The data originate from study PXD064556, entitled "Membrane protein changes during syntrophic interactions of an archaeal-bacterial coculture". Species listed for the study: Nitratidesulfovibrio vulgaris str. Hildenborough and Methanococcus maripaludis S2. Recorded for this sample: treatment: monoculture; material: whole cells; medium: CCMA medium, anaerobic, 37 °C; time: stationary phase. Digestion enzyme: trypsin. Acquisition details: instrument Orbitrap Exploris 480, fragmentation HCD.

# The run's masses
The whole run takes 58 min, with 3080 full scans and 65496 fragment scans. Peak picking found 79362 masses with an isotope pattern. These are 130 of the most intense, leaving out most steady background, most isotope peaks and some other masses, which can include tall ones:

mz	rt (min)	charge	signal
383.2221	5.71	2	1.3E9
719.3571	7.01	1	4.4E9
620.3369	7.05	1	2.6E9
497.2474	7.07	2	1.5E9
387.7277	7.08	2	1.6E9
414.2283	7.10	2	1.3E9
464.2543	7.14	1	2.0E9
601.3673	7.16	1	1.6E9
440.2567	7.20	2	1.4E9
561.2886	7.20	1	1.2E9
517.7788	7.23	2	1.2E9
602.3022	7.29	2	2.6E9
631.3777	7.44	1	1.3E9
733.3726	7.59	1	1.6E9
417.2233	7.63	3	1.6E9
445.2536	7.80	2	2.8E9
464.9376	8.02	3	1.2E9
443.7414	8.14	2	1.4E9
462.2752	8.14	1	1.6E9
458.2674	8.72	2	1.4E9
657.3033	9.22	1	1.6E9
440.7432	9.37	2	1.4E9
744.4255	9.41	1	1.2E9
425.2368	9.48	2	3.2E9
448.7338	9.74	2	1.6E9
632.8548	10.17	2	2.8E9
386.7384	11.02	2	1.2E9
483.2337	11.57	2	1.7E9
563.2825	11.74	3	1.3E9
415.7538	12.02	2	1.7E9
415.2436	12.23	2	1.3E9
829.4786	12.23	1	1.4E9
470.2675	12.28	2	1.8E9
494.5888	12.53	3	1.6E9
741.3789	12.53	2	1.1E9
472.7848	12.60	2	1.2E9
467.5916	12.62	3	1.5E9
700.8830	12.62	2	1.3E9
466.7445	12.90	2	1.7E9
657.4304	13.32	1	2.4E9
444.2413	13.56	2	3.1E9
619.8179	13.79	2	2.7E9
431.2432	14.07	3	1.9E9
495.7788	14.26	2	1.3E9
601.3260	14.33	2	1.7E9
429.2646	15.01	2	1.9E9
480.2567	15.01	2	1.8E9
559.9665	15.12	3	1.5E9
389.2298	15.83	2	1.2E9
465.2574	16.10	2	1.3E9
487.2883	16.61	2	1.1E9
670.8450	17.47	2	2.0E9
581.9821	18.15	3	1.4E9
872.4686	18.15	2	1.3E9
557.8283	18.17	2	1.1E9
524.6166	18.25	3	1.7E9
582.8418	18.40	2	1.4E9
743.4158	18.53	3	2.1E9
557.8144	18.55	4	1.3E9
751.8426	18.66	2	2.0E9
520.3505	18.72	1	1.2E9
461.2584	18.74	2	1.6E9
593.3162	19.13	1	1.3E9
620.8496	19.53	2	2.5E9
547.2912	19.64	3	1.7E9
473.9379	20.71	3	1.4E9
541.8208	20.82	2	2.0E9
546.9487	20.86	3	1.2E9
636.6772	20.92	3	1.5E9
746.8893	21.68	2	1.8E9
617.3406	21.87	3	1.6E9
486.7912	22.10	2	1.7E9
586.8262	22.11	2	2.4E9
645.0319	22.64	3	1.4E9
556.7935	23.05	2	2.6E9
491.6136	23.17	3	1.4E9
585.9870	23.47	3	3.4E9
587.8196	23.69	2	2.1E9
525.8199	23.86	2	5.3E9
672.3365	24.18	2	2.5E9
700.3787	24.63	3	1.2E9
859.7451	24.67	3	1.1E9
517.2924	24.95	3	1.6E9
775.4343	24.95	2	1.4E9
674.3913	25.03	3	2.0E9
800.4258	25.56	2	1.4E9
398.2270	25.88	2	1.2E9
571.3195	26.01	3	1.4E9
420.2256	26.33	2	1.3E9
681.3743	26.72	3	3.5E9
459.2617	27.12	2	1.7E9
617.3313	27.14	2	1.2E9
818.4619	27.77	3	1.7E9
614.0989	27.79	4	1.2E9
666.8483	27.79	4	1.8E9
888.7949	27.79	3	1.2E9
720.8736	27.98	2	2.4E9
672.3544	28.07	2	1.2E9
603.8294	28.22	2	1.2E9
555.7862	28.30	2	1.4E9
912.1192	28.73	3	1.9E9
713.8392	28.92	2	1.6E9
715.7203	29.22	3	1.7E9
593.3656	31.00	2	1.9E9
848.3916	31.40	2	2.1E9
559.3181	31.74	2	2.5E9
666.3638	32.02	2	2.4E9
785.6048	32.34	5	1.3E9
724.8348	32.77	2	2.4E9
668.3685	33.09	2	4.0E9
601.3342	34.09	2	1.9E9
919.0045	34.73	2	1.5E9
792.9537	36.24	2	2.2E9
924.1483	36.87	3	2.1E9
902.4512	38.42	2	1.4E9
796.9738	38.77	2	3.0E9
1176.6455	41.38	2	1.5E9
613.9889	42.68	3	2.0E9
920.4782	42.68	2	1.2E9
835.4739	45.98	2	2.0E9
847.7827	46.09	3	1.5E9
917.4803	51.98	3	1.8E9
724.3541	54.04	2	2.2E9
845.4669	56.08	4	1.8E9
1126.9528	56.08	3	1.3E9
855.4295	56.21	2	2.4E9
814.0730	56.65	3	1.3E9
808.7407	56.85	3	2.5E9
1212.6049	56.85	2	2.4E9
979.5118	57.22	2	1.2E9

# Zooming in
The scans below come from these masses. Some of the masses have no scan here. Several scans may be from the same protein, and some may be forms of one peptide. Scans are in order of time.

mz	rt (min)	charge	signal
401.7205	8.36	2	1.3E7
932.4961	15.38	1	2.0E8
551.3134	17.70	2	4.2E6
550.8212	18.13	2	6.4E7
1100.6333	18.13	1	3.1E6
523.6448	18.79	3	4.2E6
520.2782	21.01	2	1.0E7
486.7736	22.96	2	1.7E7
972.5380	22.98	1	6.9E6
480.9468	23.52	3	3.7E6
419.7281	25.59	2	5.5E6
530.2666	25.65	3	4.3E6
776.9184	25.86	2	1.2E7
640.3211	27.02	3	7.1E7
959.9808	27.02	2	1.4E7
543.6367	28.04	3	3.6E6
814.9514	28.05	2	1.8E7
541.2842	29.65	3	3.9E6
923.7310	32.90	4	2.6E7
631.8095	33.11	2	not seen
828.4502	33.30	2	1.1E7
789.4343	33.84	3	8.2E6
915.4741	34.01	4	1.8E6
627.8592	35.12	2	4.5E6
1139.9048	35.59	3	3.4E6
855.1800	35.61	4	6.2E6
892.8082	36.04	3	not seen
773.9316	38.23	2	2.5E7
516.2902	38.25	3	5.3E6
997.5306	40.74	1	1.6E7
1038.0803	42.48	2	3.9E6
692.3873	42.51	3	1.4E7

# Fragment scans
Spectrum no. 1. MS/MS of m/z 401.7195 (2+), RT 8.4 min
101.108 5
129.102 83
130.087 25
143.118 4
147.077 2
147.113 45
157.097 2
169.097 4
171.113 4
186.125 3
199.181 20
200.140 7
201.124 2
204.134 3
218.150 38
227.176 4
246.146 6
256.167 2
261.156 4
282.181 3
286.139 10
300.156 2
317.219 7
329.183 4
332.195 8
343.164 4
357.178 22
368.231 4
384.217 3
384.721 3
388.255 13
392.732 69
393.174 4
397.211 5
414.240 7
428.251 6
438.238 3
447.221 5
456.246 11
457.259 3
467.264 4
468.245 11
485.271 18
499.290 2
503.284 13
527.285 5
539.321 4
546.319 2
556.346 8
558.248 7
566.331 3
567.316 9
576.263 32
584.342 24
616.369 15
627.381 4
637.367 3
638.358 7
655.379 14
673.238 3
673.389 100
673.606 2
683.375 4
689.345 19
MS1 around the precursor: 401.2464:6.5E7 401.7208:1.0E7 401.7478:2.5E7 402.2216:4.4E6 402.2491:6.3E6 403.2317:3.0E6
Match: IIEDAGGK
Reliability: very strong, 98%
Also possible: -
Peak identities: 129.102 (y1-H2O) | 147.113 (y1) | 576.263 (y6) | 130.087 (y1-NH3) | 199.181 (a2) | 689.345 (y7) | 332.195 (y4) | 558.248 (y6-H2O) | 447.221 (y5) | 101.108 (K immonium) | 261.156 (y3) | 227.176 (b2) | 204.134 (y2) | 186.125 (y2-H2O)

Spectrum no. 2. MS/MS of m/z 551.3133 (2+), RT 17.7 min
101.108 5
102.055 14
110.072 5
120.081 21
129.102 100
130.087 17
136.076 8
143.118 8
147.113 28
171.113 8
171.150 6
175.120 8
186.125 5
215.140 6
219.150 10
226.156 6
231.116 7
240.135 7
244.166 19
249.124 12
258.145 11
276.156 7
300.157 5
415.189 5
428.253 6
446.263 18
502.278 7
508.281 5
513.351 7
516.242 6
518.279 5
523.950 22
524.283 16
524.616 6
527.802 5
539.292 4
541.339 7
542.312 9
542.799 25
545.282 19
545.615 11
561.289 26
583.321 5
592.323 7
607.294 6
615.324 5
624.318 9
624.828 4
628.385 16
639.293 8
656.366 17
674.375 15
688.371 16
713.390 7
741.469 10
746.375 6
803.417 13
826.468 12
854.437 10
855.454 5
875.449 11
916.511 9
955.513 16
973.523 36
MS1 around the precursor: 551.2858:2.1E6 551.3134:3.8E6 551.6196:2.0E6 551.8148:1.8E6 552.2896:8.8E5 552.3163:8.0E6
Match: KGLEIN[Deamidated]GLEK
Reliability: very strong, 99%
Also possible: -
Peak identities: 129.102 (y1-H2O) | 973.523 (y9) | 147.113 (y1) | 561.289 (y5) | 542.799 (p-NH3 2+) | 446.263 (y4) | 130.087 (y1-NH3) | 656.366 (b6) | 955.513 (b9) | 674.375 (y6) | 102.055 (E immonium) | 803.417 (y7) | 826.468 (b8) | 258.145 (y2-H2O) | 542.312 (p-H2O 2+) | 916.511 (y8) | 541.339 (b5) | 713.390 (b7) | 276.156 (y2) | 428.253 (b4) | 186.125 (b2) | 300.157 (internal-GLE) | 101.108 (a1)

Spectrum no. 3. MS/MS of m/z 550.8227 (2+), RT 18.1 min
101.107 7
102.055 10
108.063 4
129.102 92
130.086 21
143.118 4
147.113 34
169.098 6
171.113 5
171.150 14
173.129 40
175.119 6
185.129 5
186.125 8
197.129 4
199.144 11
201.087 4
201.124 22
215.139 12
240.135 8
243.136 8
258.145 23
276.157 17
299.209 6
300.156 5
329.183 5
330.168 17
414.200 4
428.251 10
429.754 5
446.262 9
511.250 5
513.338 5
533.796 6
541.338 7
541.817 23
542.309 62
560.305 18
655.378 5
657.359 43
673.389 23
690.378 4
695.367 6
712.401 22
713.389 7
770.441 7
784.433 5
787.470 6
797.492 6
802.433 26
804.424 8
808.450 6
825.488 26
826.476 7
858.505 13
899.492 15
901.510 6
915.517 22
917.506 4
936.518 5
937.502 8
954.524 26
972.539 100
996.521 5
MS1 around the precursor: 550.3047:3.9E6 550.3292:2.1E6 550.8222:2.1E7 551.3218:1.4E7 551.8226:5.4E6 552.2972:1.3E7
Relative to scan 2, this peptide measures about 0.98 Da lighter. Shared peaks include that scan's b2, b4, b5, y1, y2 and y4. Shifted by that mass: scan 2's b6 to 655.378, b7 to 712.401, b8 to 825.488, b9 to 954.524, y5 to 560.305.
Match: KGLEINGLEK
Reliability: very strong, 99%
Also possible: -
Peak identities: 972.539 (y9) | 129.102 (y1-H2O) | 542.309 (p-NH3 2+) | 147.113 (y1) | 802.433 (y7) | 954.524 (b9) | 825.488 (b8) | 673.389 (y6) | 541.817 (p-H2O 2+) | 258.145 (y2-H2O) | 915.517 (y8) | 712.401 (b7) | 130.086 (y1-NH3) | 560.305 (y5) | 276.157 (y2) | 215.139 (internal-LE-CO) | 428.251 (b4) | 102.055 (E immonium) | 446.262 (y4) | 937.502 (b9-NH3) | 243.136 (internal-LE) | 186.125 (b2) | 101.107 (a1) | 541.338 (b5) | 695.367 (b7-NH3) | 299.209 (b3) | 169.098 (b2-NH3) | 797.492 (a8) | 171.113 (internal-GL) | 655.378 (b6) | 936.518 (b9-H2O) | 300.156 (internal-GLE) | 513.338 (a5) | 414.200 (internal-EING) | 143.118 (internal-GL-CO)

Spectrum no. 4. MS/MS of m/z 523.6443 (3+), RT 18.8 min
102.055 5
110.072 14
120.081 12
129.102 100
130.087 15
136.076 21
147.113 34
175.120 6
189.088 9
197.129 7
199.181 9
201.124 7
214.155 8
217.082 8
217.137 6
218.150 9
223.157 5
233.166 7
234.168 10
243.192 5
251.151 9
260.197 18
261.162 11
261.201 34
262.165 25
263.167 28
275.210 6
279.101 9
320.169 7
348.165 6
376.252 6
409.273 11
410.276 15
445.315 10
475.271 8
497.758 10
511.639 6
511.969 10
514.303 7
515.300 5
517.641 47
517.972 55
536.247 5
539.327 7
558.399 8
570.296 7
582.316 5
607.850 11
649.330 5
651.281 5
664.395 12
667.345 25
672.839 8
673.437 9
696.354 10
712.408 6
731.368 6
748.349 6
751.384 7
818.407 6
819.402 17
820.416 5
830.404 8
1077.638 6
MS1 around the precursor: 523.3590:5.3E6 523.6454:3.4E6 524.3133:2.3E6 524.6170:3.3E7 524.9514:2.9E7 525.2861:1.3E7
Match: QILHFEKDIGIKK
Reliability: very strong, 99%
Also possible: -
Peak identities: 129.102 (y1-H2O) | 517.972 (p-NH3 3+) | 517.641 (p-H2O 3+) | 147.113 (y1) | 130.087 (y1-NH3) | 110.072 (H immonium) | 664.395 (y11 2+) | 120.081 (F immonium) | 607.850 (y10 2+) | 445.315 (y4) | 497.758 (b8-NH3 2+) | 673.437 (y6) | 558.399 (y5) | 214.155 (a2) | 475.271 (b4-NH3) | 539.327 (y9 2+) | 751.384 (b6-NH3) | 275.210 (y2) | 1077.638 (y9) | 582.316 (b10-H2O 2+) | 102.055 (E immonium) | 223.157 (y4 2+)

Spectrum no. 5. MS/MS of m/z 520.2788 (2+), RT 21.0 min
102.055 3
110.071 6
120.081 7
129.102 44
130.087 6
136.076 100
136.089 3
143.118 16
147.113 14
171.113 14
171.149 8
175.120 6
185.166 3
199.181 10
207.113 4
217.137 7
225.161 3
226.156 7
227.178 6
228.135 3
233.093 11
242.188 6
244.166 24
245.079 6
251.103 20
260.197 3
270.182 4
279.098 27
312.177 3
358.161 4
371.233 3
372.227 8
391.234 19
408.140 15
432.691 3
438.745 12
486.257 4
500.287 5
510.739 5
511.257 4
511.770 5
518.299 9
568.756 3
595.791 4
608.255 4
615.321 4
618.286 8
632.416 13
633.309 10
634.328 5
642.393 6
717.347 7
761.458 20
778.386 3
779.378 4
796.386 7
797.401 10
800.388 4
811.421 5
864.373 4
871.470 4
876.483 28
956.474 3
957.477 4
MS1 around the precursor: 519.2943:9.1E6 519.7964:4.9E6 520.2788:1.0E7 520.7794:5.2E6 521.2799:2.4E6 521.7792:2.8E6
Match: YDELKFPK
Reliability: very strong, 99%
Also possible: -
Peak identities: 136.076 (Y immonium) | 129.102 (y1-H2O) | 876.483 (y7) | 279.098 (b2) | 244.166 (y2) | 251.103 (a2) | 761.458 (y6) | 391.234 (y3) | 408.140 (b3) | 147.113 (y1) | 632.416 (y5) | 438.745 (y7 2+) | 518.299 (internal-ELKF) | 372.227 (y6-H2O 2+) | 796.386 (b6) | 120.081 (F immonium) | 226.156 (y2-H2O) | 130.087 (y1-NH3) | 242.188 (internal-LK) | 245.079 (internal-DE) | 486.257 (internal-DELK) | 358.161 (internal-DEL) | 102.055 (E immonium)

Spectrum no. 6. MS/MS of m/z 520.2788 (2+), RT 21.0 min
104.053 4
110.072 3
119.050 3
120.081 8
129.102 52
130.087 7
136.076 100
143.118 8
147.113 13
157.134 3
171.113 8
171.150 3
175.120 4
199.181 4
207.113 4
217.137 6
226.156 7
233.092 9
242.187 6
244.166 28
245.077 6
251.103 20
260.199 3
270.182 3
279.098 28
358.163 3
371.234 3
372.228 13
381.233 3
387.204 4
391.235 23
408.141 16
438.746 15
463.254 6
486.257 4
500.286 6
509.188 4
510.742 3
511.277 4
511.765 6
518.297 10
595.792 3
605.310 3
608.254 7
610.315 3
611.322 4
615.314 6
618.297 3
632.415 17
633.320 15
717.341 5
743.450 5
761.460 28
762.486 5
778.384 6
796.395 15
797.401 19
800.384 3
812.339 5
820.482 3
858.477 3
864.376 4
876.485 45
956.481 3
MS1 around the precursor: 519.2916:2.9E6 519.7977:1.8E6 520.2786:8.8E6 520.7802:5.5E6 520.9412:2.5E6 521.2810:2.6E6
Same precursor as scan 5 and at about the same time. The peaks in common include scan 5's b6, y1, y2, y3, y5, y6, y7 and y7 2+.
Match: YDELKFPK
Reliability: very strong, 99%
Also possible: -
Peak identities: 136.076 (Y immonium) | 129.102 (y1-H2O) | 876.485 (y7) | 244.166 (y2) | 761.460 (y6) | 279.098 (b2) | 391.235 (y3) | 251.103 (a2) | 632.415 (y5) | 408.141 (b3) | 438.746 (y7 2+) | 796.395 (b6) | 147.113 (y1) | 372.228 (y6-H2O 2+) | 518.297 (internal-ELKF) | 120.081 (F immonium) | 130.087 (y1-NH3) | 226.156 (y2-H2O) | 511.765 (p-NH3 2+) | 778.384 (b6-H2O) | 242.187 (internal-LK) | 245.077 (internal-DE) | 743.450 (y6-H2O) | 511.277 (p-H2O 2+) | 486.257 (internal-DELK) | 381.233 (y6 2+) | 858.477 (y7-H2O) | 358.163 (internal-DEL)

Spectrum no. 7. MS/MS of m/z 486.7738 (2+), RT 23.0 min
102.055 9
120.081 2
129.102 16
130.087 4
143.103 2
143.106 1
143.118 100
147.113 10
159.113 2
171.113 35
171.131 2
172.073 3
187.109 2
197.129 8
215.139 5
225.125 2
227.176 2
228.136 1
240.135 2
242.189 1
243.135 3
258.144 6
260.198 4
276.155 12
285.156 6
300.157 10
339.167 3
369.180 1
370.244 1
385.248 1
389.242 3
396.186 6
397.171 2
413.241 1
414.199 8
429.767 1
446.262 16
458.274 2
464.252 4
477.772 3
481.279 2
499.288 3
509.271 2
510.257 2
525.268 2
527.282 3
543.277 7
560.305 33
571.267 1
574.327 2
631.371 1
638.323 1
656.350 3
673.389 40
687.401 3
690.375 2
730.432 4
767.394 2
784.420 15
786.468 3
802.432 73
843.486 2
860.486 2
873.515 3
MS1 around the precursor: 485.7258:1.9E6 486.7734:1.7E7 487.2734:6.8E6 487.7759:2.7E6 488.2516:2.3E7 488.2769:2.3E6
Against scan 3, the neutral mass is about 128.10 Da lighter. Recurring here: scan 3's y1, y2, y4, y5, y6 and y7. Moved by the same mass: that scan's b3 to 171.113 (b2 here), b4 to 300.157 (b3 here), b5 to 413.241 (b4 here), b6 to 527.282 (b5 here).
Match: GLEINGLEK
Reliability: very strong, 99%
Also possible: -
Peak identities: 143.118 (a2) | 802.432 (y7) | 673.389 (y6) | 171.113 (b2) | 560.305 (y5) | 446.262 (y4) | 129.102 (y1-H2O) | 784.420 (y7-H2O) | 276.155 (y2) | 300.157 (b3) | 147.113 (y1) | 102.055 (E immonium) | 414.199 (internal-EING) | 543.277 (y5-NH3) | 285.156 (internal-ING) | 258.144 (y2-H2O) | 215.139 (internal-LE-CO) | 130.087 (y1-NH3) | 477.772 (p-H2O 2+) | 389.242 (y3) | 499.288 (a5) | 527.282 (b5) | 243.135 (internal-LE) | 172.073 (internal-NG) | 509.271 (b5-H2O) | 225.125 (internal-LE-H2O) | 510.257 (b5-NH3) | 413.241 (b4) | 385.248 (a4) | 228.136 (internal-IN)

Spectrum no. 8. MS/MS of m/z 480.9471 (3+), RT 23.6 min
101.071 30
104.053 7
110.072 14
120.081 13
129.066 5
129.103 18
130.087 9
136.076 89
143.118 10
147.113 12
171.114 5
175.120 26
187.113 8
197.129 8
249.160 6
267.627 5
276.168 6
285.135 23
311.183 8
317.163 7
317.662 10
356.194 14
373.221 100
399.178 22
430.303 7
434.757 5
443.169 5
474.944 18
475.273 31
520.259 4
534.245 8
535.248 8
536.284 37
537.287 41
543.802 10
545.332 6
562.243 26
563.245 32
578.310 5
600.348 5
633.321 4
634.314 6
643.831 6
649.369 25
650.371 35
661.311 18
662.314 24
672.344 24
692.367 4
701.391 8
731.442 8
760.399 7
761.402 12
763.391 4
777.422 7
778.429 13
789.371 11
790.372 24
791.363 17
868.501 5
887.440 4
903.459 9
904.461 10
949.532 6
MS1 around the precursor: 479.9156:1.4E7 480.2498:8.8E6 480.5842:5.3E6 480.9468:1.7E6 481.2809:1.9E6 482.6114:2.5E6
Against scan 4, this peptide measures about 128.09 Da lighter. The peaks in common include scan 4's y1. Moved by the same mass, divided by the ion's charge: scan 4's y5 to 430.303 (y4 here), y6 to 545.332 (y5 here), y9 to 949.532 (y8 here), y9 2+ to 475.273 (y8 2+ here), y10 2+ to 543.802 (y9 2+ here).
Match: QILHFEKDIGIK
Reliability: very strong, 99%
Also possible: -
Peak identities: 475.273 (y8 2+) | 101.071 (a1) | 474.944 (p-H2O 3+) | 129.103 (y1-H2O) | 110.072 (H immonium) | 120.081 (F immonium) | 147.113 (y1) | 543.802 (y9 2+) | 130.087 (y1-NH3) | 311.183 (b5-H2O 2+) | 430.303 (y4) | 949.532 (y8) | 545.332 (y5) | 600.348 (y10 2+)
Likely interfering peptide: FHNYVQLYPTR, 3+, precursor 479.92. Ions: 175.120 (y1) | 276.168 (y2) | 285.135 (b2) | 373.221 (y3) | 399.178 (b3) | 536.284 (y4) | 562.243 (b4) | 649.369 (y5) | 661.311 (b5) | 789.371 (b6)

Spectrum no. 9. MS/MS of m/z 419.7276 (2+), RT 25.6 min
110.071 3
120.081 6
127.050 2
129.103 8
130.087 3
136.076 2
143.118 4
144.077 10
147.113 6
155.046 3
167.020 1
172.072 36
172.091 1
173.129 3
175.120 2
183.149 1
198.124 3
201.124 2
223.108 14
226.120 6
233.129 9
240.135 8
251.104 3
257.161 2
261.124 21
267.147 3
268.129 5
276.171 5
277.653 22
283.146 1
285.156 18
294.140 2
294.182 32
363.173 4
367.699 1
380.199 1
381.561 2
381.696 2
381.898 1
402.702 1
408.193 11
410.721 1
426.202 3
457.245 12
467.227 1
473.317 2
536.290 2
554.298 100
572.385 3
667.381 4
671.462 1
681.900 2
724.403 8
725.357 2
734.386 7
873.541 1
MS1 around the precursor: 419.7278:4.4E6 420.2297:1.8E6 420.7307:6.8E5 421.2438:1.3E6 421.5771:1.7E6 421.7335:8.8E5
Match: NGIPYFK
Reliability: very strong, 99%
Also possible: -
Peak identities: 554.298 (y4) | 172.072 (b2) | 294.182 (y2) | 277.653 (y4 2+) | 261.124 (internal-PY) | 285.156 (b3) | 457.245 (y3) | 408.193 (internal-PYF) | 144.077 (a2) | 233.129 (internal-PY-CO) | 129.103 (y1-H2O) | 724.403 (y6) | 147.113 (y1) | 120.081 (F immonium) | 268.129 (b3-NH3) | 276.171 (y2-H2O) | 667.381 (y5) | 155.046 (b2-NH3) | 130.087 (y1-NH3) | 267.147 (b3-H2O) | 536.290 (y4-H2O) | 136.076 (Y immonium) | 257.161 (a3) | 410.721 (p-H2O 2+)

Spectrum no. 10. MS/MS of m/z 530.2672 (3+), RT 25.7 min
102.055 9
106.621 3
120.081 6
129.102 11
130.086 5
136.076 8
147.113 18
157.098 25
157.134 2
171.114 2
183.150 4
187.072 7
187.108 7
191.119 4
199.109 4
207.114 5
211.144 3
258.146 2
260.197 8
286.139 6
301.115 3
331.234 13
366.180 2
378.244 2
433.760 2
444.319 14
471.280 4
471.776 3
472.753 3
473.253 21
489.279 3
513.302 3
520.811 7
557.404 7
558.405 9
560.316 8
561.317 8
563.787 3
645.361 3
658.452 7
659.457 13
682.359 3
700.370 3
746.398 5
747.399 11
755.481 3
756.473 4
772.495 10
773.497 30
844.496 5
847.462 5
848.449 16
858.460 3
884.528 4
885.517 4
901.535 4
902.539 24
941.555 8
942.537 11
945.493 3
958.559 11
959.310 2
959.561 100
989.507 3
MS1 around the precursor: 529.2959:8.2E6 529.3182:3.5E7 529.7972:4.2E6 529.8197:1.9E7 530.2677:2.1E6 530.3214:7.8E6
Match: AYDLHMNVALENAK
Reliability: strong, 90%
Also possible: -
Peak identities: 147.113 (y1) | 129.102 (y1-H2O) | 102.055 (E immonium) | 136.076 (Y immonium) | 130.086 (y1-NH3) | 207.114 (a2) | 563.787 (y10 2+) | 645.361 (y6) | 858.460 (y8) | 989.507 (y9)

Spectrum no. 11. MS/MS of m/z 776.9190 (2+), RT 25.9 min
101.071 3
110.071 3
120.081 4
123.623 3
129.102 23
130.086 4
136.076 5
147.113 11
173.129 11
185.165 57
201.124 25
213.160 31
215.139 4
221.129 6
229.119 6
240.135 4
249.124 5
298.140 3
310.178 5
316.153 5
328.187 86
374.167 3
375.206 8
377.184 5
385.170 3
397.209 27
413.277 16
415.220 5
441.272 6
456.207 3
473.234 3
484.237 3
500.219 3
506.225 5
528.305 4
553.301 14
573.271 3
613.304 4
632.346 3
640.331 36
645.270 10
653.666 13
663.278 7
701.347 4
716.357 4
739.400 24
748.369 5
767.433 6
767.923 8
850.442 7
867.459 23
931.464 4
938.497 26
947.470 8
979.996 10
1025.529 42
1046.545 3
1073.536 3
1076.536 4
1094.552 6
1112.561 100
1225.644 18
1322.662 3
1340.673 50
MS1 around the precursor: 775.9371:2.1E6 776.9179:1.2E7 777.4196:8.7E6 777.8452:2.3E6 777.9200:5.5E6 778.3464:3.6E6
Match: LVDISSAQVSGVSYK
Reliability: very strong, 99%
Also possible: -
Peak identities: 1112.561 (y11) | 328.187 (b3) | 185.165 (a2) | 1340.673 (y13) | 1025.529 (y10) | 640.331 (y6) | 213.160 (b2) | 397.209 (y3) | 938.497 (y9) | 201.124 (internal-IS) | 739.400 (y7) | 129.102 (y1-H2O) | 867.459 (y8) | 1225.644 (y12) | 413.277 (a4) | 553.301 (y5) | 147.113 (y1) | 173.129 (internal-IS-CO) | 229.119 (internal-DI) | 1094.552 (y11-H2O) | 441.272 (b4) | 310.178 (y2) | 316.153 (internal-DIS) | 415.220 (internal-VDIS) | 136.076 (Y immonium) | 130.086 (y1-NH3) | 528.305 (b5) | 101.071 (Q immonium) | 1322.662 (y13-H2O) | 298.140 (internal-DIS-H2O) | 374.167 (internal-SSAQ)

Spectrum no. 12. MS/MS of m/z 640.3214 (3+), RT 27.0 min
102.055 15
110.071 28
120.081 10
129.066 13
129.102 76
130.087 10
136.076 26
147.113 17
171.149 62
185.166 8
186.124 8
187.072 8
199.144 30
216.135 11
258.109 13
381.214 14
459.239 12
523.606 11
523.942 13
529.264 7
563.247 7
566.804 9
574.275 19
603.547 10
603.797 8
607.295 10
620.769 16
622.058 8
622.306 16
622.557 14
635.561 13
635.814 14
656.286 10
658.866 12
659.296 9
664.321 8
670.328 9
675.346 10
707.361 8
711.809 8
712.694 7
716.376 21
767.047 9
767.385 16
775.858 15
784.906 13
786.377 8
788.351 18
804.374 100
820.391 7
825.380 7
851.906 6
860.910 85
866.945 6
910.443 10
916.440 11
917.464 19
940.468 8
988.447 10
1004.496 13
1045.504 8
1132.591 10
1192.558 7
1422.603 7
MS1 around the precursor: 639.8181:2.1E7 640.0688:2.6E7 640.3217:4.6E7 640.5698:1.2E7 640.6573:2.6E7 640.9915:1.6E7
Match: VVIGKDDFEKEYDSFK
Reliability: very strong, 99%
Also possible: -
Peak identities: 804.374 (y13 2+) | 860.910 (y14 2+) | 129.102 (y1-H2O) | 171.149 (a2) | 199.144 (b2) | 136.076 (Y immonium) | 574.275 (y14 3+) | 788.351 (y6) | 147.113 (y1) | 102.055 (E immonium) | 775.858 (y12 2+) | 381.214 (y3) | 916.440 (y7) | 607.295 (y15 3+) | 910.443 (y15 2+) | 120.081 (F immonium) | 130.087 (y1-NH3) | 711.809 (y11 2+) | 186.124 (internal-GK) | 1422.603 (y11) | 1192.558 (y9) | 851.906 (y14-H2O 2+)
Likely interfering peptide: AGEYKEFYHDAISKIEERENK, 4+, precursor 639.82. Ions: 129.066 (b2) | 258.109 (b3) | 675.346 (y5) | 825.380 (b7) | 988.447 (b8)

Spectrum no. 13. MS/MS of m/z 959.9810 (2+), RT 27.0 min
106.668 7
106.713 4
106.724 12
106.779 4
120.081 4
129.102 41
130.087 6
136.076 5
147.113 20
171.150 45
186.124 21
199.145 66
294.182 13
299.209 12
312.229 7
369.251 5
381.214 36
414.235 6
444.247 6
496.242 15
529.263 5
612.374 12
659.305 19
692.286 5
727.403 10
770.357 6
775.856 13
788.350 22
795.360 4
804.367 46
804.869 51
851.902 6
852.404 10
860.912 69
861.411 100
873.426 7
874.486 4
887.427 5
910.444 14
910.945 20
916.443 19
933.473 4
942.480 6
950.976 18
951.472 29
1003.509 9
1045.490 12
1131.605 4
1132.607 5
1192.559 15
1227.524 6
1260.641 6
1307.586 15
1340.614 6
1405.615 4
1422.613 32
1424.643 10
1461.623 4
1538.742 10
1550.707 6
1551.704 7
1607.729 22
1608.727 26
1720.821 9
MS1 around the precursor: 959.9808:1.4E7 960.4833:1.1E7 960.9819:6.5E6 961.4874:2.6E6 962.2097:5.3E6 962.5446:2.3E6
The same neutral mass as scan 12, at another charge and at about the same time. Shared peaks include that scan's y6, y7, y9, y11, y12 2+, y13 2+, y14 2+ and y15 2+.
Match: VVIGKDDFEKEYDSFK
Reliability: very strong, 99%
Also possible: -
Peak identities: 861.411 (y14 2+ 13C) | 860.912 (y14 2+) | 199.145 (b2) | 804.869 (y13 2+ 13C) | 804.367 (y13 2+) | 171.150 (a2) | 129.102 (y1-H2O) | 381.214 (y3) | 1422.613 (y11) | 951.472 (p-NH3 2+) | 1608.727 (y13 13C) | 1607.729 (y13) | 788.350 (y6) | 186.124 (internal-GK) | 910.945 (y15 2+ 13C) | 147.113 (y1) | 659.305 (y5) | 916.443 (y7) | 950.976 (p-H2O 2+) | 1192.559 (y9) | 1307.586 (y10) | 496.242 (y4) | 910.444 (y15 2+) | 294.182 (y2) | 775.856 (y12 2+) | 299.209 (internal-IGK) | 1045.490 (y8) | 612.374 (b6) | 727.403 (b7) | 1538.742 (b13) | 852.404 (y14-H2O 2+ 13C) | 1720.821 (y14) | 1003.509 (b9) | 312.229 (b3) | 1551.704 (y12 13C) | 130.087 (y1-NH3) | 851.902 (y14-H2O 2+) | 1260.641 (b11) | 1550.707 (y12) | 414.235 (internal-IGKD) | 136.076 (Y immonium) | 369.251 (b4) | 1132.607 (b10 13C) | 1131.605 (b10) | 120.081 (F immonium) | 795.360 (y13-H2O 2+)

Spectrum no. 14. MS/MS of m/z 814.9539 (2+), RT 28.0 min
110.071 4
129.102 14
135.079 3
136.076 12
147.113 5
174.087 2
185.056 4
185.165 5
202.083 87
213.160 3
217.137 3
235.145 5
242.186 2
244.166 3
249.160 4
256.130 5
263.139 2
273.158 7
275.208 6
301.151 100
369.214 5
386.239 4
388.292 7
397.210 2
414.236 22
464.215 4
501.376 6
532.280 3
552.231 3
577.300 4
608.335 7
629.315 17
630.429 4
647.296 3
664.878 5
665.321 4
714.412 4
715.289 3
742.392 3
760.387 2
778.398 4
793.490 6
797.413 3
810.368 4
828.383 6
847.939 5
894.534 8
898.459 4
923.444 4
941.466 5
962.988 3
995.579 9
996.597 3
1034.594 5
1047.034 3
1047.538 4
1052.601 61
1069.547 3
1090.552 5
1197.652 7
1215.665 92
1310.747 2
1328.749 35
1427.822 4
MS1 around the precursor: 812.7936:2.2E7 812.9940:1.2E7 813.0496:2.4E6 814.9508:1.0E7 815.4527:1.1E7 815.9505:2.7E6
Match: SNVIYGTTYEILKK
Reliability: very strong, 99%
Also possible: -
Peak identities: 301.151 (b3) | 1215.665 (y10) | 202.083 (b2) | 1052.601 (y9) | 1328.749 (y11) | 414.236 (b4) | 129.102 (y1-H2O) | 136.076 (Y immonium) | 995.579 (y8) | 894.534 (y7) | 273.158 (a3) | 608.335 (y10 2+) | 1197.652 (y10-H2O) | 388.292 (y3) | 501.376 (y4) | 793.490 (y6) | 275.208 (y2) | 664.878 (y11 2+) | 185.165 (internal-VI-CO) | 1034.594 (y9-H2O) | 147.113 (y1) | 386.239 (a4) | 714.412 (y12 2+) | 185.056 (b2-NH3) | 577.300 (b5) | 1427.822 (y12) | 213.160 (internal-VI) | 1310.747 (y11-H2O) | 242.186 (internal-LK) | 174.087 (a2) | 397.210 (b4-NH3)

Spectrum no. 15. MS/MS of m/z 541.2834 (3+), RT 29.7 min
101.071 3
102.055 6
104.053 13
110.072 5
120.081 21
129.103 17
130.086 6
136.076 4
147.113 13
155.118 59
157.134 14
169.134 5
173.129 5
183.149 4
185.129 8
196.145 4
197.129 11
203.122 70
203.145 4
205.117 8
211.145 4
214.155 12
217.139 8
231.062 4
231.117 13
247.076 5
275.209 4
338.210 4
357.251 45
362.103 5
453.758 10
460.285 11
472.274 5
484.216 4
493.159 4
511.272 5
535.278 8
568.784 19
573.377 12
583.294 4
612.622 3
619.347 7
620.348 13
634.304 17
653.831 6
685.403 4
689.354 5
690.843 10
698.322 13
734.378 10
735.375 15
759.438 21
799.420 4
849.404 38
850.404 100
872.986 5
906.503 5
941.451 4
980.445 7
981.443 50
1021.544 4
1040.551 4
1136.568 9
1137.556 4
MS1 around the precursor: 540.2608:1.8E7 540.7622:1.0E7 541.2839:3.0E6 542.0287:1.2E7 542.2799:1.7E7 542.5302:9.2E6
Match: QILMDDFGELGQKK
Reliability: very strong, 99%
Also possible: -
Peak identities: 120.081 (F immonium) | 759.438 (y7) | 568.784 (y10 2+) | 129.103 (y1-H2O) | 634.304 (y11 2+) | 104.053 (M immonium) | 698.322 (b6-H2O) | 147.113 (y1) | 214.155 (a2) | 573.377 (y5) | 460.285 (y4) | 690.843 (y12 2+) | 453.758 (y8 2+) | 1136.568 (y10) | 535.278 (p-H2O 3+) | 102.055 (E immonium) | 130.086 (y1-NH3) | 511.272 (y9 2+) | 906.503 (y8) | 362.103 (internal-MDD) | 275.209 (y2) | 1021.544 (y9) | 583.294 (b5-H2O) | 338.210 (b3-NH3) | 101.071 (a1)

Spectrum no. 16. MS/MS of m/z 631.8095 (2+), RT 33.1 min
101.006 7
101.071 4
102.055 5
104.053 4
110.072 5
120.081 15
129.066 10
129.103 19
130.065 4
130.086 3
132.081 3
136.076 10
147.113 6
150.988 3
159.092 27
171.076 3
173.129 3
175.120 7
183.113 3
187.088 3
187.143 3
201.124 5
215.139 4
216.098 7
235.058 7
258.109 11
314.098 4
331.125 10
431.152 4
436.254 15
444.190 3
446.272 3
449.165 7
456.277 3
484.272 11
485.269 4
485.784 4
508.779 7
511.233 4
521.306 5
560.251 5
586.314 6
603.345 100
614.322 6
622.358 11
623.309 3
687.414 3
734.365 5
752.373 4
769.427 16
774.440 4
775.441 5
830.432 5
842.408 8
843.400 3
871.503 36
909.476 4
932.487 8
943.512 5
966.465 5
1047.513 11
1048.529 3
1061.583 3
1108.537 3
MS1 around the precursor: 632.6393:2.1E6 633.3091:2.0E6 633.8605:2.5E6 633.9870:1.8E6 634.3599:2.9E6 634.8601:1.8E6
Match: TNDYFTFNIK
Reliability: very strong, 99%
Also possible: -
Peak identities: 129.103 (y1-H2O) | 769.427 (y6) | 120.081 (F immonium) | 1047.513 (y8) | 622.358 (y5) | 136.076 (Y immonium) | 331.125 (b3) | 932.487 (y7) | 216.098 (b2) | 147.113 (y1) | 521.306 (y4) | 314.098 (b3-NH3) | 130.086 (y1-NH3)

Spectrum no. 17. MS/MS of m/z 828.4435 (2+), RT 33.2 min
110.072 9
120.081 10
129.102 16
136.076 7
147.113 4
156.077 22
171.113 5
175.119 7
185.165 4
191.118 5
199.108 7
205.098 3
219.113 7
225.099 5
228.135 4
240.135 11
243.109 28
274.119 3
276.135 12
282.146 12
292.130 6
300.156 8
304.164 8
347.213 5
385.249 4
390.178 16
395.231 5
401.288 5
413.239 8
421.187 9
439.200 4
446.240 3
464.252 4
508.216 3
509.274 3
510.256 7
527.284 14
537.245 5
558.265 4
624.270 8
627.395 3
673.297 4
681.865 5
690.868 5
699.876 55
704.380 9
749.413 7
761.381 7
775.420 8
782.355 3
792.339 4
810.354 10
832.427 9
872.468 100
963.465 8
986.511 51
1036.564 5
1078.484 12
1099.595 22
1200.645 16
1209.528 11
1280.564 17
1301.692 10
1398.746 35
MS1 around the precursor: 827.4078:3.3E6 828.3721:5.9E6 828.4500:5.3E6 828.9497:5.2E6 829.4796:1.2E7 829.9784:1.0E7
Match: ASVPTTLNPAGMDLIR
Reliability: very strong, 99%
Also possible: -
Peak identities: 872.468 (y8) | 699.876 (y13 2+) | 986.511 (y9) | 1398.746 (y13) | 1099.595 (y10) | 1200.645 (y11) | 527.284 (internal-PTTLN) | 282.146 (internal-PTT-H2O) | 240.135 (b3-H2O) | 1301.692 (y12) | 704.380 (y6) | 300.156 (internal-PTT) | 413.239 (internal-PTTL) | 775.420 (y7) | 199.108 (internal-PT) | 749.413 (y14 2+) | 175.119 (y1) | 690.868 (y13-H2O 2+) | 401.288 (y3) | 171.113 (internal-PT-CO) | 228.135 (internal-LN)
Likely interfering peptide: AFGVAMDMATQIDER, 2+, precursor 827.89. Ions: 219.113 (b2) | 276.135 (b3) | 304.164 (y2) | 446.240 (b5) | 761.381 (y6) | 963.465 (y8) | 1078.484 (y9) | 1209.528 (y10) | 1280.564 (y11)

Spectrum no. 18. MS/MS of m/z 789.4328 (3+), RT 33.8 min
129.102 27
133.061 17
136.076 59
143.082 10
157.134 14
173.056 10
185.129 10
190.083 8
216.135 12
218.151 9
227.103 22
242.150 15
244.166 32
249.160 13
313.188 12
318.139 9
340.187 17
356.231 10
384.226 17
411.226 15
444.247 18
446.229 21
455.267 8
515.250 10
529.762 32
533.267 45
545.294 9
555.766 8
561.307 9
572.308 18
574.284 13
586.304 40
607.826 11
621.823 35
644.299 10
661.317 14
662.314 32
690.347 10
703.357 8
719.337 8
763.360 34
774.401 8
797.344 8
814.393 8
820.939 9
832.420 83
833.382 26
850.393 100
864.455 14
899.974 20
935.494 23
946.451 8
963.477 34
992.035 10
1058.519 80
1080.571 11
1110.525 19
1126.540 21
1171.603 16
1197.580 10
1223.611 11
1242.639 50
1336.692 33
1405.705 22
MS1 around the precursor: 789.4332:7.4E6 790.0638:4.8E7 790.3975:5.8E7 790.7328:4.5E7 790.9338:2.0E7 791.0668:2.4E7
Match: ALGAALAASGGVALYHVEGITPEAK
Reliability: very strong, 99%
Also possible: -
Peak identities: 136.076 (Y immonium) | 129.102 (y1-H2O) | 935.494 (y19 2+) | 899.974 (y18 2+) | 444.247 (y4) | 384.226 (b5) | 242.150 (b3) | 864.455 (y17 2+) | 157.134 (a2) | 313.188 (b4) | 1080.571 (y10) | 356.231 (a5) | 992.035 (y20 2+) | 185.129 (b2) | 820.939 (y16 2+) | 545.294 (y5) | 218.151 (y2)
Likely interfering peptide: AAEDKFGLPEIAYISTESKQGN, 3+, precursor 790.06. Ions: 133.061 (y1) | 143.082 (b2) | 190.083 (y2) | 515.250 (b5) | 533.267 (y5) | 662.314 (b6) | 719.337 (b7) | 763.360 (y7) | 832.420 (b8) | 850.393 (y8) | 963.477 (y9) | 1058.519 (b10) | 1126.540 (y10) | 1171.603 (b11) | 1197.580 (y11) | 1242.639 (b12) | 1405.705 (b13)

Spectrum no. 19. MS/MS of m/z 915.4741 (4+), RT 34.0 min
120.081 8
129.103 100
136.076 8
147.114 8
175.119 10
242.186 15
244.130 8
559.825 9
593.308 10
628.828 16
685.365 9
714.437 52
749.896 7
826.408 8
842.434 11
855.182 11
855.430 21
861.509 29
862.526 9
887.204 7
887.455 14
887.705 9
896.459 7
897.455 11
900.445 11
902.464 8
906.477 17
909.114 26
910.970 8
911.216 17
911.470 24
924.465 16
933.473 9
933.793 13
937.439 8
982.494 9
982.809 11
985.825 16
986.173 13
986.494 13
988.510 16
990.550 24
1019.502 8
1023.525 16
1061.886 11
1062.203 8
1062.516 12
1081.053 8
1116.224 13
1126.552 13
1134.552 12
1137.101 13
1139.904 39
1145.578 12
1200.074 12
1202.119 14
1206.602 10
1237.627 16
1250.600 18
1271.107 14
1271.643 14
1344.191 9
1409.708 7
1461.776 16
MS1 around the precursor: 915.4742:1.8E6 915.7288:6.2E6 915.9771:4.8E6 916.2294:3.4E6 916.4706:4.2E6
Match: LKAYDLHMNVALENAKIENDEEKEFPMLVVR
Reliability: very strong, 99%
Also possible: -
Peak identities: 714.437 (y6) | 1139.904 (y29 3+) | 861.509 (y7) | 990.550 (y8) | 911.470 (p-NH3 4+ 13C) | 855.430 (y29 4+ 13C) | 911.216 (p-NH3 4+) | 906.477 (b16 2+) | 924.465 (y15 2+) | 985.825 (y25 3+) | 1237.627 (y21 2+) | 988.510 (y16 2+) | 628.828 (b11 2+) | 1023.525 (y26 3+) | 242.186 (b2) | 1202.119 (y20 2+) | 887.455 (y30 4+ 13C) | 1271.107 (b22 2+) | 1116.224 (y28 3+) | 1145.578 (y19 2+) | 842.434 (b15 2+) | 1061.886 (y27 3+) | 855.182 (y29 4+) | 593.308 (b10 2+) | 175.119 (y1) | 1206.602 (b21 2+) | 887.705 (y30 4+ 13C2) | 982.494 (b25 3+) | 933.473 (b24 3+) | 559.825 (y9 2+) | 1344.191 (y23 2+) | 685.365 (b12 2+) | 1081.053 (y18 2+) | 120.081 (F immonium) | 136.076 (Y immonium) | 910.970 (p-H2O 4+) | 749.896 (b13 2+) | 896.459 (y23 3+) | 1409.708 (y24 2+) | 887.204 (y30 4+)

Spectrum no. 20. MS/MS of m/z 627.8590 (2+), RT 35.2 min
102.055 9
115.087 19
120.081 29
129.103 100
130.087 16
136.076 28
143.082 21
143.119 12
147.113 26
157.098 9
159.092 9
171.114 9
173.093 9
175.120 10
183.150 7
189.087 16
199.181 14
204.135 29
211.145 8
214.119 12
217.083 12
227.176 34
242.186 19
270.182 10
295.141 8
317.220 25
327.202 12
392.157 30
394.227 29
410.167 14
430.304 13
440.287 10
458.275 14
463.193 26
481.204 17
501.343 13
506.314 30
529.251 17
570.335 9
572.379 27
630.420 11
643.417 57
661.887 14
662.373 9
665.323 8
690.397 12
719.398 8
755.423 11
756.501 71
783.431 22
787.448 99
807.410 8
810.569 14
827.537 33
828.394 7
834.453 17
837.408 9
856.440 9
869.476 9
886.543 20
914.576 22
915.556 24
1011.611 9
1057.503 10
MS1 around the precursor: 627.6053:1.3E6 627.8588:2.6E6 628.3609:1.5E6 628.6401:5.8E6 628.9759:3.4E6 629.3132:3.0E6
Match: EGGPSALAAAIIGK
Reliability: very strong, 99%
Also possible: -
Peak identities: 129.103 (y1-H2O) | 756.501 (y8) | 643.417 (y7) | 827.537 (y9) | 506.314 (y11 2+) | 204.135 (y2) | 572.379 (y6) | 147.113 (y1) | 317.220 (y3) | 914.576 (y10) | 481.204 (b6-H2O) | 130.087 (y1-NH3) | 410.167 (b5-H2O) | 501.343 (y5) | 430.304 (y4) | 214.119 (internal-AAA) | 327.202 (internal-ALAA) | 102.055 (a1) | 807.410 (b10-H2O) | 665.323 (b8-H2O)

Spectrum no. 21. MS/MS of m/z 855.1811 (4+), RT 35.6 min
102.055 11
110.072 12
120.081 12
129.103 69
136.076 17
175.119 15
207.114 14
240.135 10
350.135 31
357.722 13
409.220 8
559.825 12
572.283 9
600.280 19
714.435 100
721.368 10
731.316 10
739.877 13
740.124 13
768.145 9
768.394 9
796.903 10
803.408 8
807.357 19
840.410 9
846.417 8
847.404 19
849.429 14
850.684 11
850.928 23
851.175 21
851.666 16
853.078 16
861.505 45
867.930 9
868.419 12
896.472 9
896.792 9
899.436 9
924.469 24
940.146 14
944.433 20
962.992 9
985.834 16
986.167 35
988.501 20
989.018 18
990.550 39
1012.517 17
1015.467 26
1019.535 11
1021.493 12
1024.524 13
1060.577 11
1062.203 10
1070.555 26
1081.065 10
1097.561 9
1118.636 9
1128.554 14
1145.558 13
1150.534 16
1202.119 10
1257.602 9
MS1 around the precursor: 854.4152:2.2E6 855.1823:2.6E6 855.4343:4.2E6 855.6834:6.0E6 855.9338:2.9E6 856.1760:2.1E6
Against scan 19, this peptide measures about 241.17 Da lighter. Shared peaks include that scan's y8, y9 2+, y15 2+, y16 2+, y18 2+, y20 2+, y23 3+ and y25 3+. Moved by the same mass, divided by the ion's charge: that scan's b22 2+ to 1150.534 (b20 2+ here), b24 3+ to 853.078 (b22 3+ here).
Match: AYDLHMNVALENAKIENDEEKEFPMLVVR
Reliability: very strong, 99%
Also possible: -
Peak identities: 714.435 (y6) | 861.505 (y7) | 990.550 (y8) | 986.167 (y25 3+ 13C) | 350.135 (b3) | 1015.467 (b9) | 924.469 (y15 2+) | 850.928 (p-NH3 4+) | 851.175 (p-NH3 4+ 13C) | 944.433 (b8) | 988.501 (y16 2+) | 600.280 (b5) | 136.076 (Y immonium) | 1150.534 (b20 2+) | 853.078 (b22 3+) | 985.834 (y25 3+) | 175.119 (y1) | 207.114 (a2) | 1128.554 (b10) | 940.146 (y24 3+) | 357.722 (y6 2+) | 1021.493 (b18 2+) | 110.072 (H immonium) | 559.825 (y9 2+) | 120.081 (F immonium) | 850.684 (p-H2O 4+) | 102.055 (E immonium) | 1081.065 (y18 2+) | 731.316 (b6) | 1202.119 (y20 2+) | 1257.602 (b11) | 1118.636 (y9) | 572.283 (a5) | 867.930 (y14 2+) | 896.472 (y23 3+) | 803.408 (y13 2+)

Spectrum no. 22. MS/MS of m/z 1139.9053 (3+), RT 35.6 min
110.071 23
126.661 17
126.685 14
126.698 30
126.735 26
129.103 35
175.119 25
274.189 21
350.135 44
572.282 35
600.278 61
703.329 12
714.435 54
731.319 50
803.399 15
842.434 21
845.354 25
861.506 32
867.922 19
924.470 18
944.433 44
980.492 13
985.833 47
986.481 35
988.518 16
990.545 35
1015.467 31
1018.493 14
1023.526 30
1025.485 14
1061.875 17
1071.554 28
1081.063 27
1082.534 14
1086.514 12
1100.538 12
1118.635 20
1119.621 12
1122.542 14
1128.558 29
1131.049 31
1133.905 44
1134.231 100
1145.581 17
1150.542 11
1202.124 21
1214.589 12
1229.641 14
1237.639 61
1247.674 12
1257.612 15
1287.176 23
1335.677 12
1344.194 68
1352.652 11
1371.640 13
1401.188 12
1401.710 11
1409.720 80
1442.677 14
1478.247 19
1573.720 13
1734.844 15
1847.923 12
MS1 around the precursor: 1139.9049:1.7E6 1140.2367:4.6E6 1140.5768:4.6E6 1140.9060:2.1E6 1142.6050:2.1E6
The same neutral mass as scan 21, in a different charge state and at about the same time. Recurring here: that scan's y8, y9, y13 2+, y14 2+, y15 2+, y16 2+, y18 2+ and y20 2+.
Match: AYDLHMNVALENAKIENDEEKEFPMLVVR
Reliability: very strong, 99%
Also possible: -
Peak identities: 1134.231 (p-NH3 3+) | 1409.720 (y24 2+) | 1344.194 (y23 2+) | 1237.639 (y21 2+) | 600.278 (b5) | 714.435 (y6) | 731.319 (b6) | 350.135 (b3) | 1133.905 (p-H2O 3+) | 944.433 (b8) | 572.282 (a5) | 990.545 (y8) | 861.506 (y7) | 1015.467 (b9) | 1023.526 (y26 3+) | 1128.558 (b10) | 1081.063 (y18 2+) | 175.119 (y1) | 845.354 (b7) | 1287.176 (y22 2+) | 110.071 (H immonium) | 1202.124 (y20 2+) | 842.434 (b15 2+) | 274.189 (y2) | 1118.635 (y9) | 1478.247 (y25 2+) | 867.922 (y14 2+) | 924.470 (y15 2+) | 1145.581 (y19 2+) | 1061.875 (y27 3+) | 988.518 (y16 2+) | 1734.844 (y14) | 803.399 (y13 2+) | 1257.612 (b11) | 1442.677 (b13) | 1371.640 (b12) | 1335.677 (y23-NH3 2+) | 1247.674 (y10) | 1401.188 (y24-NH3 2+) | 1847.923 (y15) | 1214.589 (b21 2+) | 703.329 (a6) | 1352.652 (b23 2+) | 1150.542 (b20 2+)

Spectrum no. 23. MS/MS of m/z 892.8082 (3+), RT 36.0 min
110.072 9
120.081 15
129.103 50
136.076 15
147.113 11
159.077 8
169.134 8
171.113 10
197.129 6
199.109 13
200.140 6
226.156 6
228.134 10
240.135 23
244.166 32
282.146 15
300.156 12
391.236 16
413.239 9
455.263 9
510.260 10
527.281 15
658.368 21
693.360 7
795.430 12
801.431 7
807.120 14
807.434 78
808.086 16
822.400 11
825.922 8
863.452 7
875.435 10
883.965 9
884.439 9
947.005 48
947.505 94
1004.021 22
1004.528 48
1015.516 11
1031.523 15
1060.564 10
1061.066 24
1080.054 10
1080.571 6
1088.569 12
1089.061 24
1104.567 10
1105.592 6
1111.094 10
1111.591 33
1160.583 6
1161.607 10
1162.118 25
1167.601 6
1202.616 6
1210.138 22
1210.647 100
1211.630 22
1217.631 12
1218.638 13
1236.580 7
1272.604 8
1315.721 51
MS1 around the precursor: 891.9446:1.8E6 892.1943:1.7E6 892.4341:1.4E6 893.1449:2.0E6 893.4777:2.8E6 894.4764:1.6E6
Compared with scan 5, the neutral mass is about 1636.86 Da heavier. Recurring here: that scan's y1, y2 and y3.
Match: ASVPTTLNPAGMDLIRYDELKFPK
Reliability: strong, 90%
Also possible: -
Peak identities: 947.505 (y16 2+ 13C) | 129.103 (y1-H2O) | 1004.528 (y17 2+ 13C) | 947.005 (y16 2+) | 244.166 (y2) | 1162.118 (y20 2+ 13C) | 1061.066 (y18 2+ 13C) | 240.135 (b3-H2O) | 1004.021 (y17 2+) | 1210.138 (y21 2+) | 391.236 (y3) | 527.281 (internal-PTTLN) | 282.146 (internal-PTT-H2O) | 136.076 (Y immonium) | 120.081 (F immonium) | 300.156 (internal-PTT) | 147.113 (y1) | 1161.607 (y20 2+) | 1060.564 (y18 2+) | 1111.094 (y19 2+) | 413.239 (internal-PTTL) | 159.077 (b2) | 825.922 (y13-NH3 2+) | 863.452 (b9-H2O) | 226.156 (y2-H2O)

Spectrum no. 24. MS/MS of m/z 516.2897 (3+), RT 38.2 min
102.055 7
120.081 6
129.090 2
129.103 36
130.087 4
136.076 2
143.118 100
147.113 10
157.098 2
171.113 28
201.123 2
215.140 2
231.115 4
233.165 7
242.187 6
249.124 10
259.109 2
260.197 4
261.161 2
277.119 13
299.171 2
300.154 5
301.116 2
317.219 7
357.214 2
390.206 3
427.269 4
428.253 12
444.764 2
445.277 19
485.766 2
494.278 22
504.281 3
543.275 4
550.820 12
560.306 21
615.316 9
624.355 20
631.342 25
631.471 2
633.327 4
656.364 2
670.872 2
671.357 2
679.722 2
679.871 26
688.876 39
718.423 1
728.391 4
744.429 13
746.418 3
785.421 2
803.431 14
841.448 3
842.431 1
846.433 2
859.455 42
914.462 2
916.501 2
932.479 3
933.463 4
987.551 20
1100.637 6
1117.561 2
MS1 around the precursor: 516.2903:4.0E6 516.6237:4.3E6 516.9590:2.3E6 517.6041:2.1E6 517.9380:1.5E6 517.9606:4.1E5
Match: GLEFLKDLADQGLK
Reliability: very strong, 99%
Also possible: -
Peak identities: 143.118 (a2) | 859.455 (y8) | 688.876 (y12 2+) | 129.103 (y1-H2O) | 171.113 (b2) | 679.871 (y12-H2O 2+) | 631.342 (y6) | 494.278 (b9 2+) | 560.306 (b5) | 987.551 (b9) | 624.355 (y11 2+) | 445.277 (y4) | 803.431 (b7) | 744.429 (y7) | 277.119 (internal-EF) | 428.253 (y4-NH3) | 550.820 (y10 2+) | 147.113 (y1) | 249.124 (internal-EF-CO) | 102.055 (E immonium) | 317.219 (y3) | 233.165 (internal-FL-CO) | 1100.637 (y10) | 120.081 (F immonium) | 242.187 (y2-H2O) | 300.154 (b3) | 427.269 (y4-H2O) | 543.275 (y5-NH3) | 130.087 (y1-NH3) | 260.197 (y2) | 504.281 (internal-FLKD) | 841.448 (y8-H2O) | 390.206 (internal-LEF) | 259.109 (internal-EF-H2O) | 785.421 (b7-H2O) | 485.766 (b9-NH3 2+) | 357.214 (internal-LKD) | 301.116 (internal-DQG) | 261.161 (internal-FL) | 299.171 (internal-QGL) | 842.431 (y8-NH3)

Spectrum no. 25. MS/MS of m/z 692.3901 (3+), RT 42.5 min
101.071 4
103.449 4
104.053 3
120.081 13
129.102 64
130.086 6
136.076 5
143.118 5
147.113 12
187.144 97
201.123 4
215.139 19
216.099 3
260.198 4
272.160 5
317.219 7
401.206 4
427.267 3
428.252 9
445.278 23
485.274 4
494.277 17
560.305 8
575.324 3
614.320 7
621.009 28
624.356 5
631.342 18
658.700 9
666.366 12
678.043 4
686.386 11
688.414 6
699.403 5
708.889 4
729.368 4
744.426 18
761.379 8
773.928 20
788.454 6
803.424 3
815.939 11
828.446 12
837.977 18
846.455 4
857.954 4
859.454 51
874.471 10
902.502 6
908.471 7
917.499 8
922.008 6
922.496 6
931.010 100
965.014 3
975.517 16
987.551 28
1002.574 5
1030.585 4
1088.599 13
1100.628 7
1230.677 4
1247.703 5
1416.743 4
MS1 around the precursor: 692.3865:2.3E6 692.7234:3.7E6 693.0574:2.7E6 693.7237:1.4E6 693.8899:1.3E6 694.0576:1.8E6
Compared with scan 24, the neutral mass is about 528.30 Da heavier. Recurring here: scan 24's y2, y3, y4, y6, y7, y8, y10 and y11 2+. Shifted by that mass: that scan's b2 to 699.403 (b7 here), b3 to 828.446 (b8 here), b5 to 1088.599 (b10 here).
Match: TIGEKGLEFLKDLADQGLK
Reliability: very strong, 99%
Also possible: -
Peak identities: 931.010 (y17 2+) | 187.144 (a2) | 129.102 (y1-H2O) | 859.454 (y8) | 987.551 (y9) | 621.009 (y17 3+) | 445.278 (y4) | 773.928 (y14 2+) | 215.139 (b2) | 744.426 (y7) | 631.342 (y6) | 837.977 (y15 2+) | 494.277 (y9 2+) | 975.517 (b9) | 120.081 (F immonium) | 1088.599 (b10) | 828.446 (b8) | 147.113 (y1) | 666.366 (b12 2+) | 815.939 (b15 2+) | 686.386 (p-H2O 3+) | 658.700 (y18 3+) | 428.252 (y4-NH3) | 560.305 (y5) | 1100.628 (y10) | 614.320 (y6-NH3) | 908.471 (b17 2+) | 317.219 (y3) | 922.496 (y17-NH3 2+) | 902.502 (y16 2+) | 922.008 (y17-H2O 2+) | 130.086 (y1-NH3) | 272.160 (b3) | 699.403 (b7) | 624.356 (y11 2+) | 1247.703 (y11) | 485.274 (y9-H2O 2+) | 260.198 (y2) | 101.071 (Q immonium) | 1230.677 (y11-NH3) | 401.206 (b4) | 427.267 (y4-H2O) | 965.014 (b18 2+)

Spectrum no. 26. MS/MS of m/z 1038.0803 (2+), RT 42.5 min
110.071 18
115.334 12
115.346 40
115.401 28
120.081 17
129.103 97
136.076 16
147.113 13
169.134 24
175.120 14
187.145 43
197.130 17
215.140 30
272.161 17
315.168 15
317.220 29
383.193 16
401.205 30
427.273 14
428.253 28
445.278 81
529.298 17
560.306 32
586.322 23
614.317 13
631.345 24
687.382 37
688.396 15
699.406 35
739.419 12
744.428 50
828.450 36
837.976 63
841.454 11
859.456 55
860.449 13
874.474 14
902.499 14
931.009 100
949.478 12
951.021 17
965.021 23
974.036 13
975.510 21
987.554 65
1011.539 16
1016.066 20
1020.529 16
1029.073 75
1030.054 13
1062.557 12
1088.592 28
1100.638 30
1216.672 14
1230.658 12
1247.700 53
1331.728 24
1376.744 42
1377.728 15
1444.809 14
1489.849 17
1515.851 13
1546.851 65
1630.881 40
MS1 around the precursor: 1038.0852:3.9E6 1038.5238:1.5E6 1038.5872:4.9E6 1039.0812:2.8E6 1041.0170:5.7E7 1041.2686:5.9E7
Same neutral mass as scan 25, at another charge and at about the same time. Recurring here: that scan's y7, y8, y9, y10, y11, y15 2+, y16 2+ and y17 2+.
Match: TIGEKGLEFLKDLADQGLK
Reliability: very strong, 99%
Also possible: -
Peak identities: 931.009 (y17 2+) | 129.103 (y1-H2O) | 445.278 (y4) | 1029.073 (p-H2O 2+) | 1546.851 (y14) | 987.554 (y9) | 837.976 (y15 2+) | 859.456 (y8) | 1247.700 (y11) | 744.428 (y7) | 187.145 (a2) | 1376.744 (y12) | 1630.881 (b15) | 828.450 (b8) | 699.406 (b7) | 560.306 (y5) | 1100.638 (y10) | 215.140 (b2) | 401.205 (b4) | 317.220 (y3) | 1088.592 (b10) | 428.253 (y4-NH3) | 631.345 (y6) | 1331.728 (b12) | 965.021 (b18 2+) | 586.322 (b6) | 975.510 (b9) | 197.130 (b2-H2O) | 272.161 (b3) | 120.081 (F immonium) | 529.298 (b5) | 1489.849 (y13) | 383.193 (b4-H2O) | 315.168 (internal-GEK) | 1444.809 (b13) | 902.499 (y16 2+) | 147.113 (y1) | 614.317 (y6-NH3) | 1515.851 (b14) | 841.454 (y8-H2O)

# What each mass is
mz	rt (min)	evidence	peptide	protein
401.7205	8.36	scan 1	IIEDAGGK	Phosphomevalonate dehydratase large subunit (Q6LWP6)
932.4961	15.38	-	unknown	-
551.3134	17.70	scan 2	KGLEIN[Deamidated]GLEK	Phosphomevalonate dehydratase large subunit (Q6LWP6)
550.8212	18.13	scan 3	KGLEINGLEK	Phosphomevalonate dehydratase large subunit (Q6LWP6)
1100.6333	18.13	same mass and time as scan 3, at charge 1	KGLEINGLEK	Phosphomevalonate dehydratase large subunit (Q6LWP6)
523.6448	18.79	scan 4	QILHFEKDIGIKK	Conserved hypothetical membrane related protein (Q6LXW2)
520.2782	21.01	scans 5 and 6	YDELKFPK	Phosphomevalonate dehydratase large subunit (Q6LWP6)
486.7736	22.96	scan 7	GLEINGLEK	Phosphomevalonate dehydratase large subunit (Q6LWP6)
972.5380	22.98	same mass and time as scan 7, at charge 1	GLEINGLEK	Phosphomevalonate dehydratase large subunit (Q6LWP6)
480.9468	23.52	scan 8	QILHFEKDIGIK	Conserved hypothetical membrane related protein (Q6LXW2)
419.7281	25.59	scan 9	NGIPYFK	Phosphomevalonate dehydratase large subunit (Q6LWP6)
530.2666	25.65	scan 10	AYDLHMNVALENAK	Putative snRNP Sm-like protein (Q6LY45)
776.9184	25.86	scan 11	LVDISSAQVSGVSYK	Phosphomevalonate dehydratase large subunit (Q6LWP6)
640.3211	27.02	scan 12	VVIGKDDFEKEYDSFK	Phosphomevalonate dehydratase large subunit (Q6LWP6)
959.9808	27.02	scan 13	VVIGKDDFEKEYDSFK	Phosphomevalonate dehydratase large subunit (Q6LWP6)
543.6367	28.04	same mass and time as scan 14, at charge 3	SNVIYGTTYEILKK	Phosphomevalonate dehydratase large subunit (Q6LWP6)
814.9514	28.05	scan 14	SNVIYGTTYEILKK	Phosphomevalonate dehydratase large subunit (Q6LWP6)
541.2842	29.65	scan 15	QILMDDFGELGQKK	Conserved hypothetical membrane related protein (Q6LXW2)
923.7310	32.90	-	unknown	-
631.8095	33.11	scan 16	TNDYFTFNIK	Conserved hypothetical membrane related protein (Q6LXW2)
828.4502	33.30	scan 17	ASVPTTLNPAGMDLIR	Phosphomevalonate dehydratase large subunit (Q6LWP6)
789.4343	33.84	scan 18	ALGAALAASGGVALYHVEGITPEAK	Phosphomevalonate dehydratase large subunit (Q6LWP6)
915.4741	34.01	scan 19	LKAYDLHMNVALENAKIENDEEKEFPMLVVR	Putative snRNP Sm-like protein (Q6LY45)
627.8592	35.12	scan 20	EGGPSALAAAIIGK	Phosphomevalonate dehydratase large subunit (Q6LWP6)
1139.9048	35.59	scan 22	AYDLHMNVALENAKIENDEEKEFPMLVVR	Putative snRNP Sm-like protein (Q6LY45)
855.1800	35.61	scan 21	AYDLHMNVALENAKIENDEEKEFPMLVVR	Putative snRNP Sm-like protein (Q6LY45)
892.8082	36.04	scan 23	ASVPTTLNPAGMDLIRYDELKFPK	Phosphomevalonate dehydratase large subunit (Q6LWP6)
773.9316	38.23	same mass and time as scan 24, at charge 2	GLEFLKDLADQGLK	Phosphomevalonate dehydratase large subunit (Q6LWP6)
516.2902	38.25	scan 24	GLEFLKDLADQGLK	Phosphomevalonate dehydratase large subunit (Q6LWP6)
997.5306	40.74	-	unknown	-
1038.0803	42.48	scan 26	TIGEKGLEFLKDLADQGLK	Phosphomevalonate dehydratase large subunit (Q6LWP6)
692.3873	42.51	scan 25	TIGEKGLEFLKDLADQGLK	Phosphomevalonate dehydratase large subunit (Q6LWP6)

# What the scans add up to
- Scans 1, 2, 3, 5, 6, 7, 9, 11, 12, 13, 14, 17, 18, 20, 23, 24, 25 and 26: 14 peptides of Phosphomevalonate dehydratase large subunit (MMP1663, Q6LWP6). These scans cover residues 38-95, 156-169, 213-219, 233-283, 341-348 and 385-398 of its 401 residues.
- Scans 4, 8, 15 and 16: 4 peptides of Conserved hypothetical membrane related protein (MMP1234, Q6LXW2). These scans cover residues 9-22, 68-80 and 217-226 of its 239 residues.
- Scans 10, 19, 21 and 22: 3 peptides of Putative snRNP Sm-like protein (MMP1148, Q6LY45). These scans cover residues 33-63 of its 72 residues.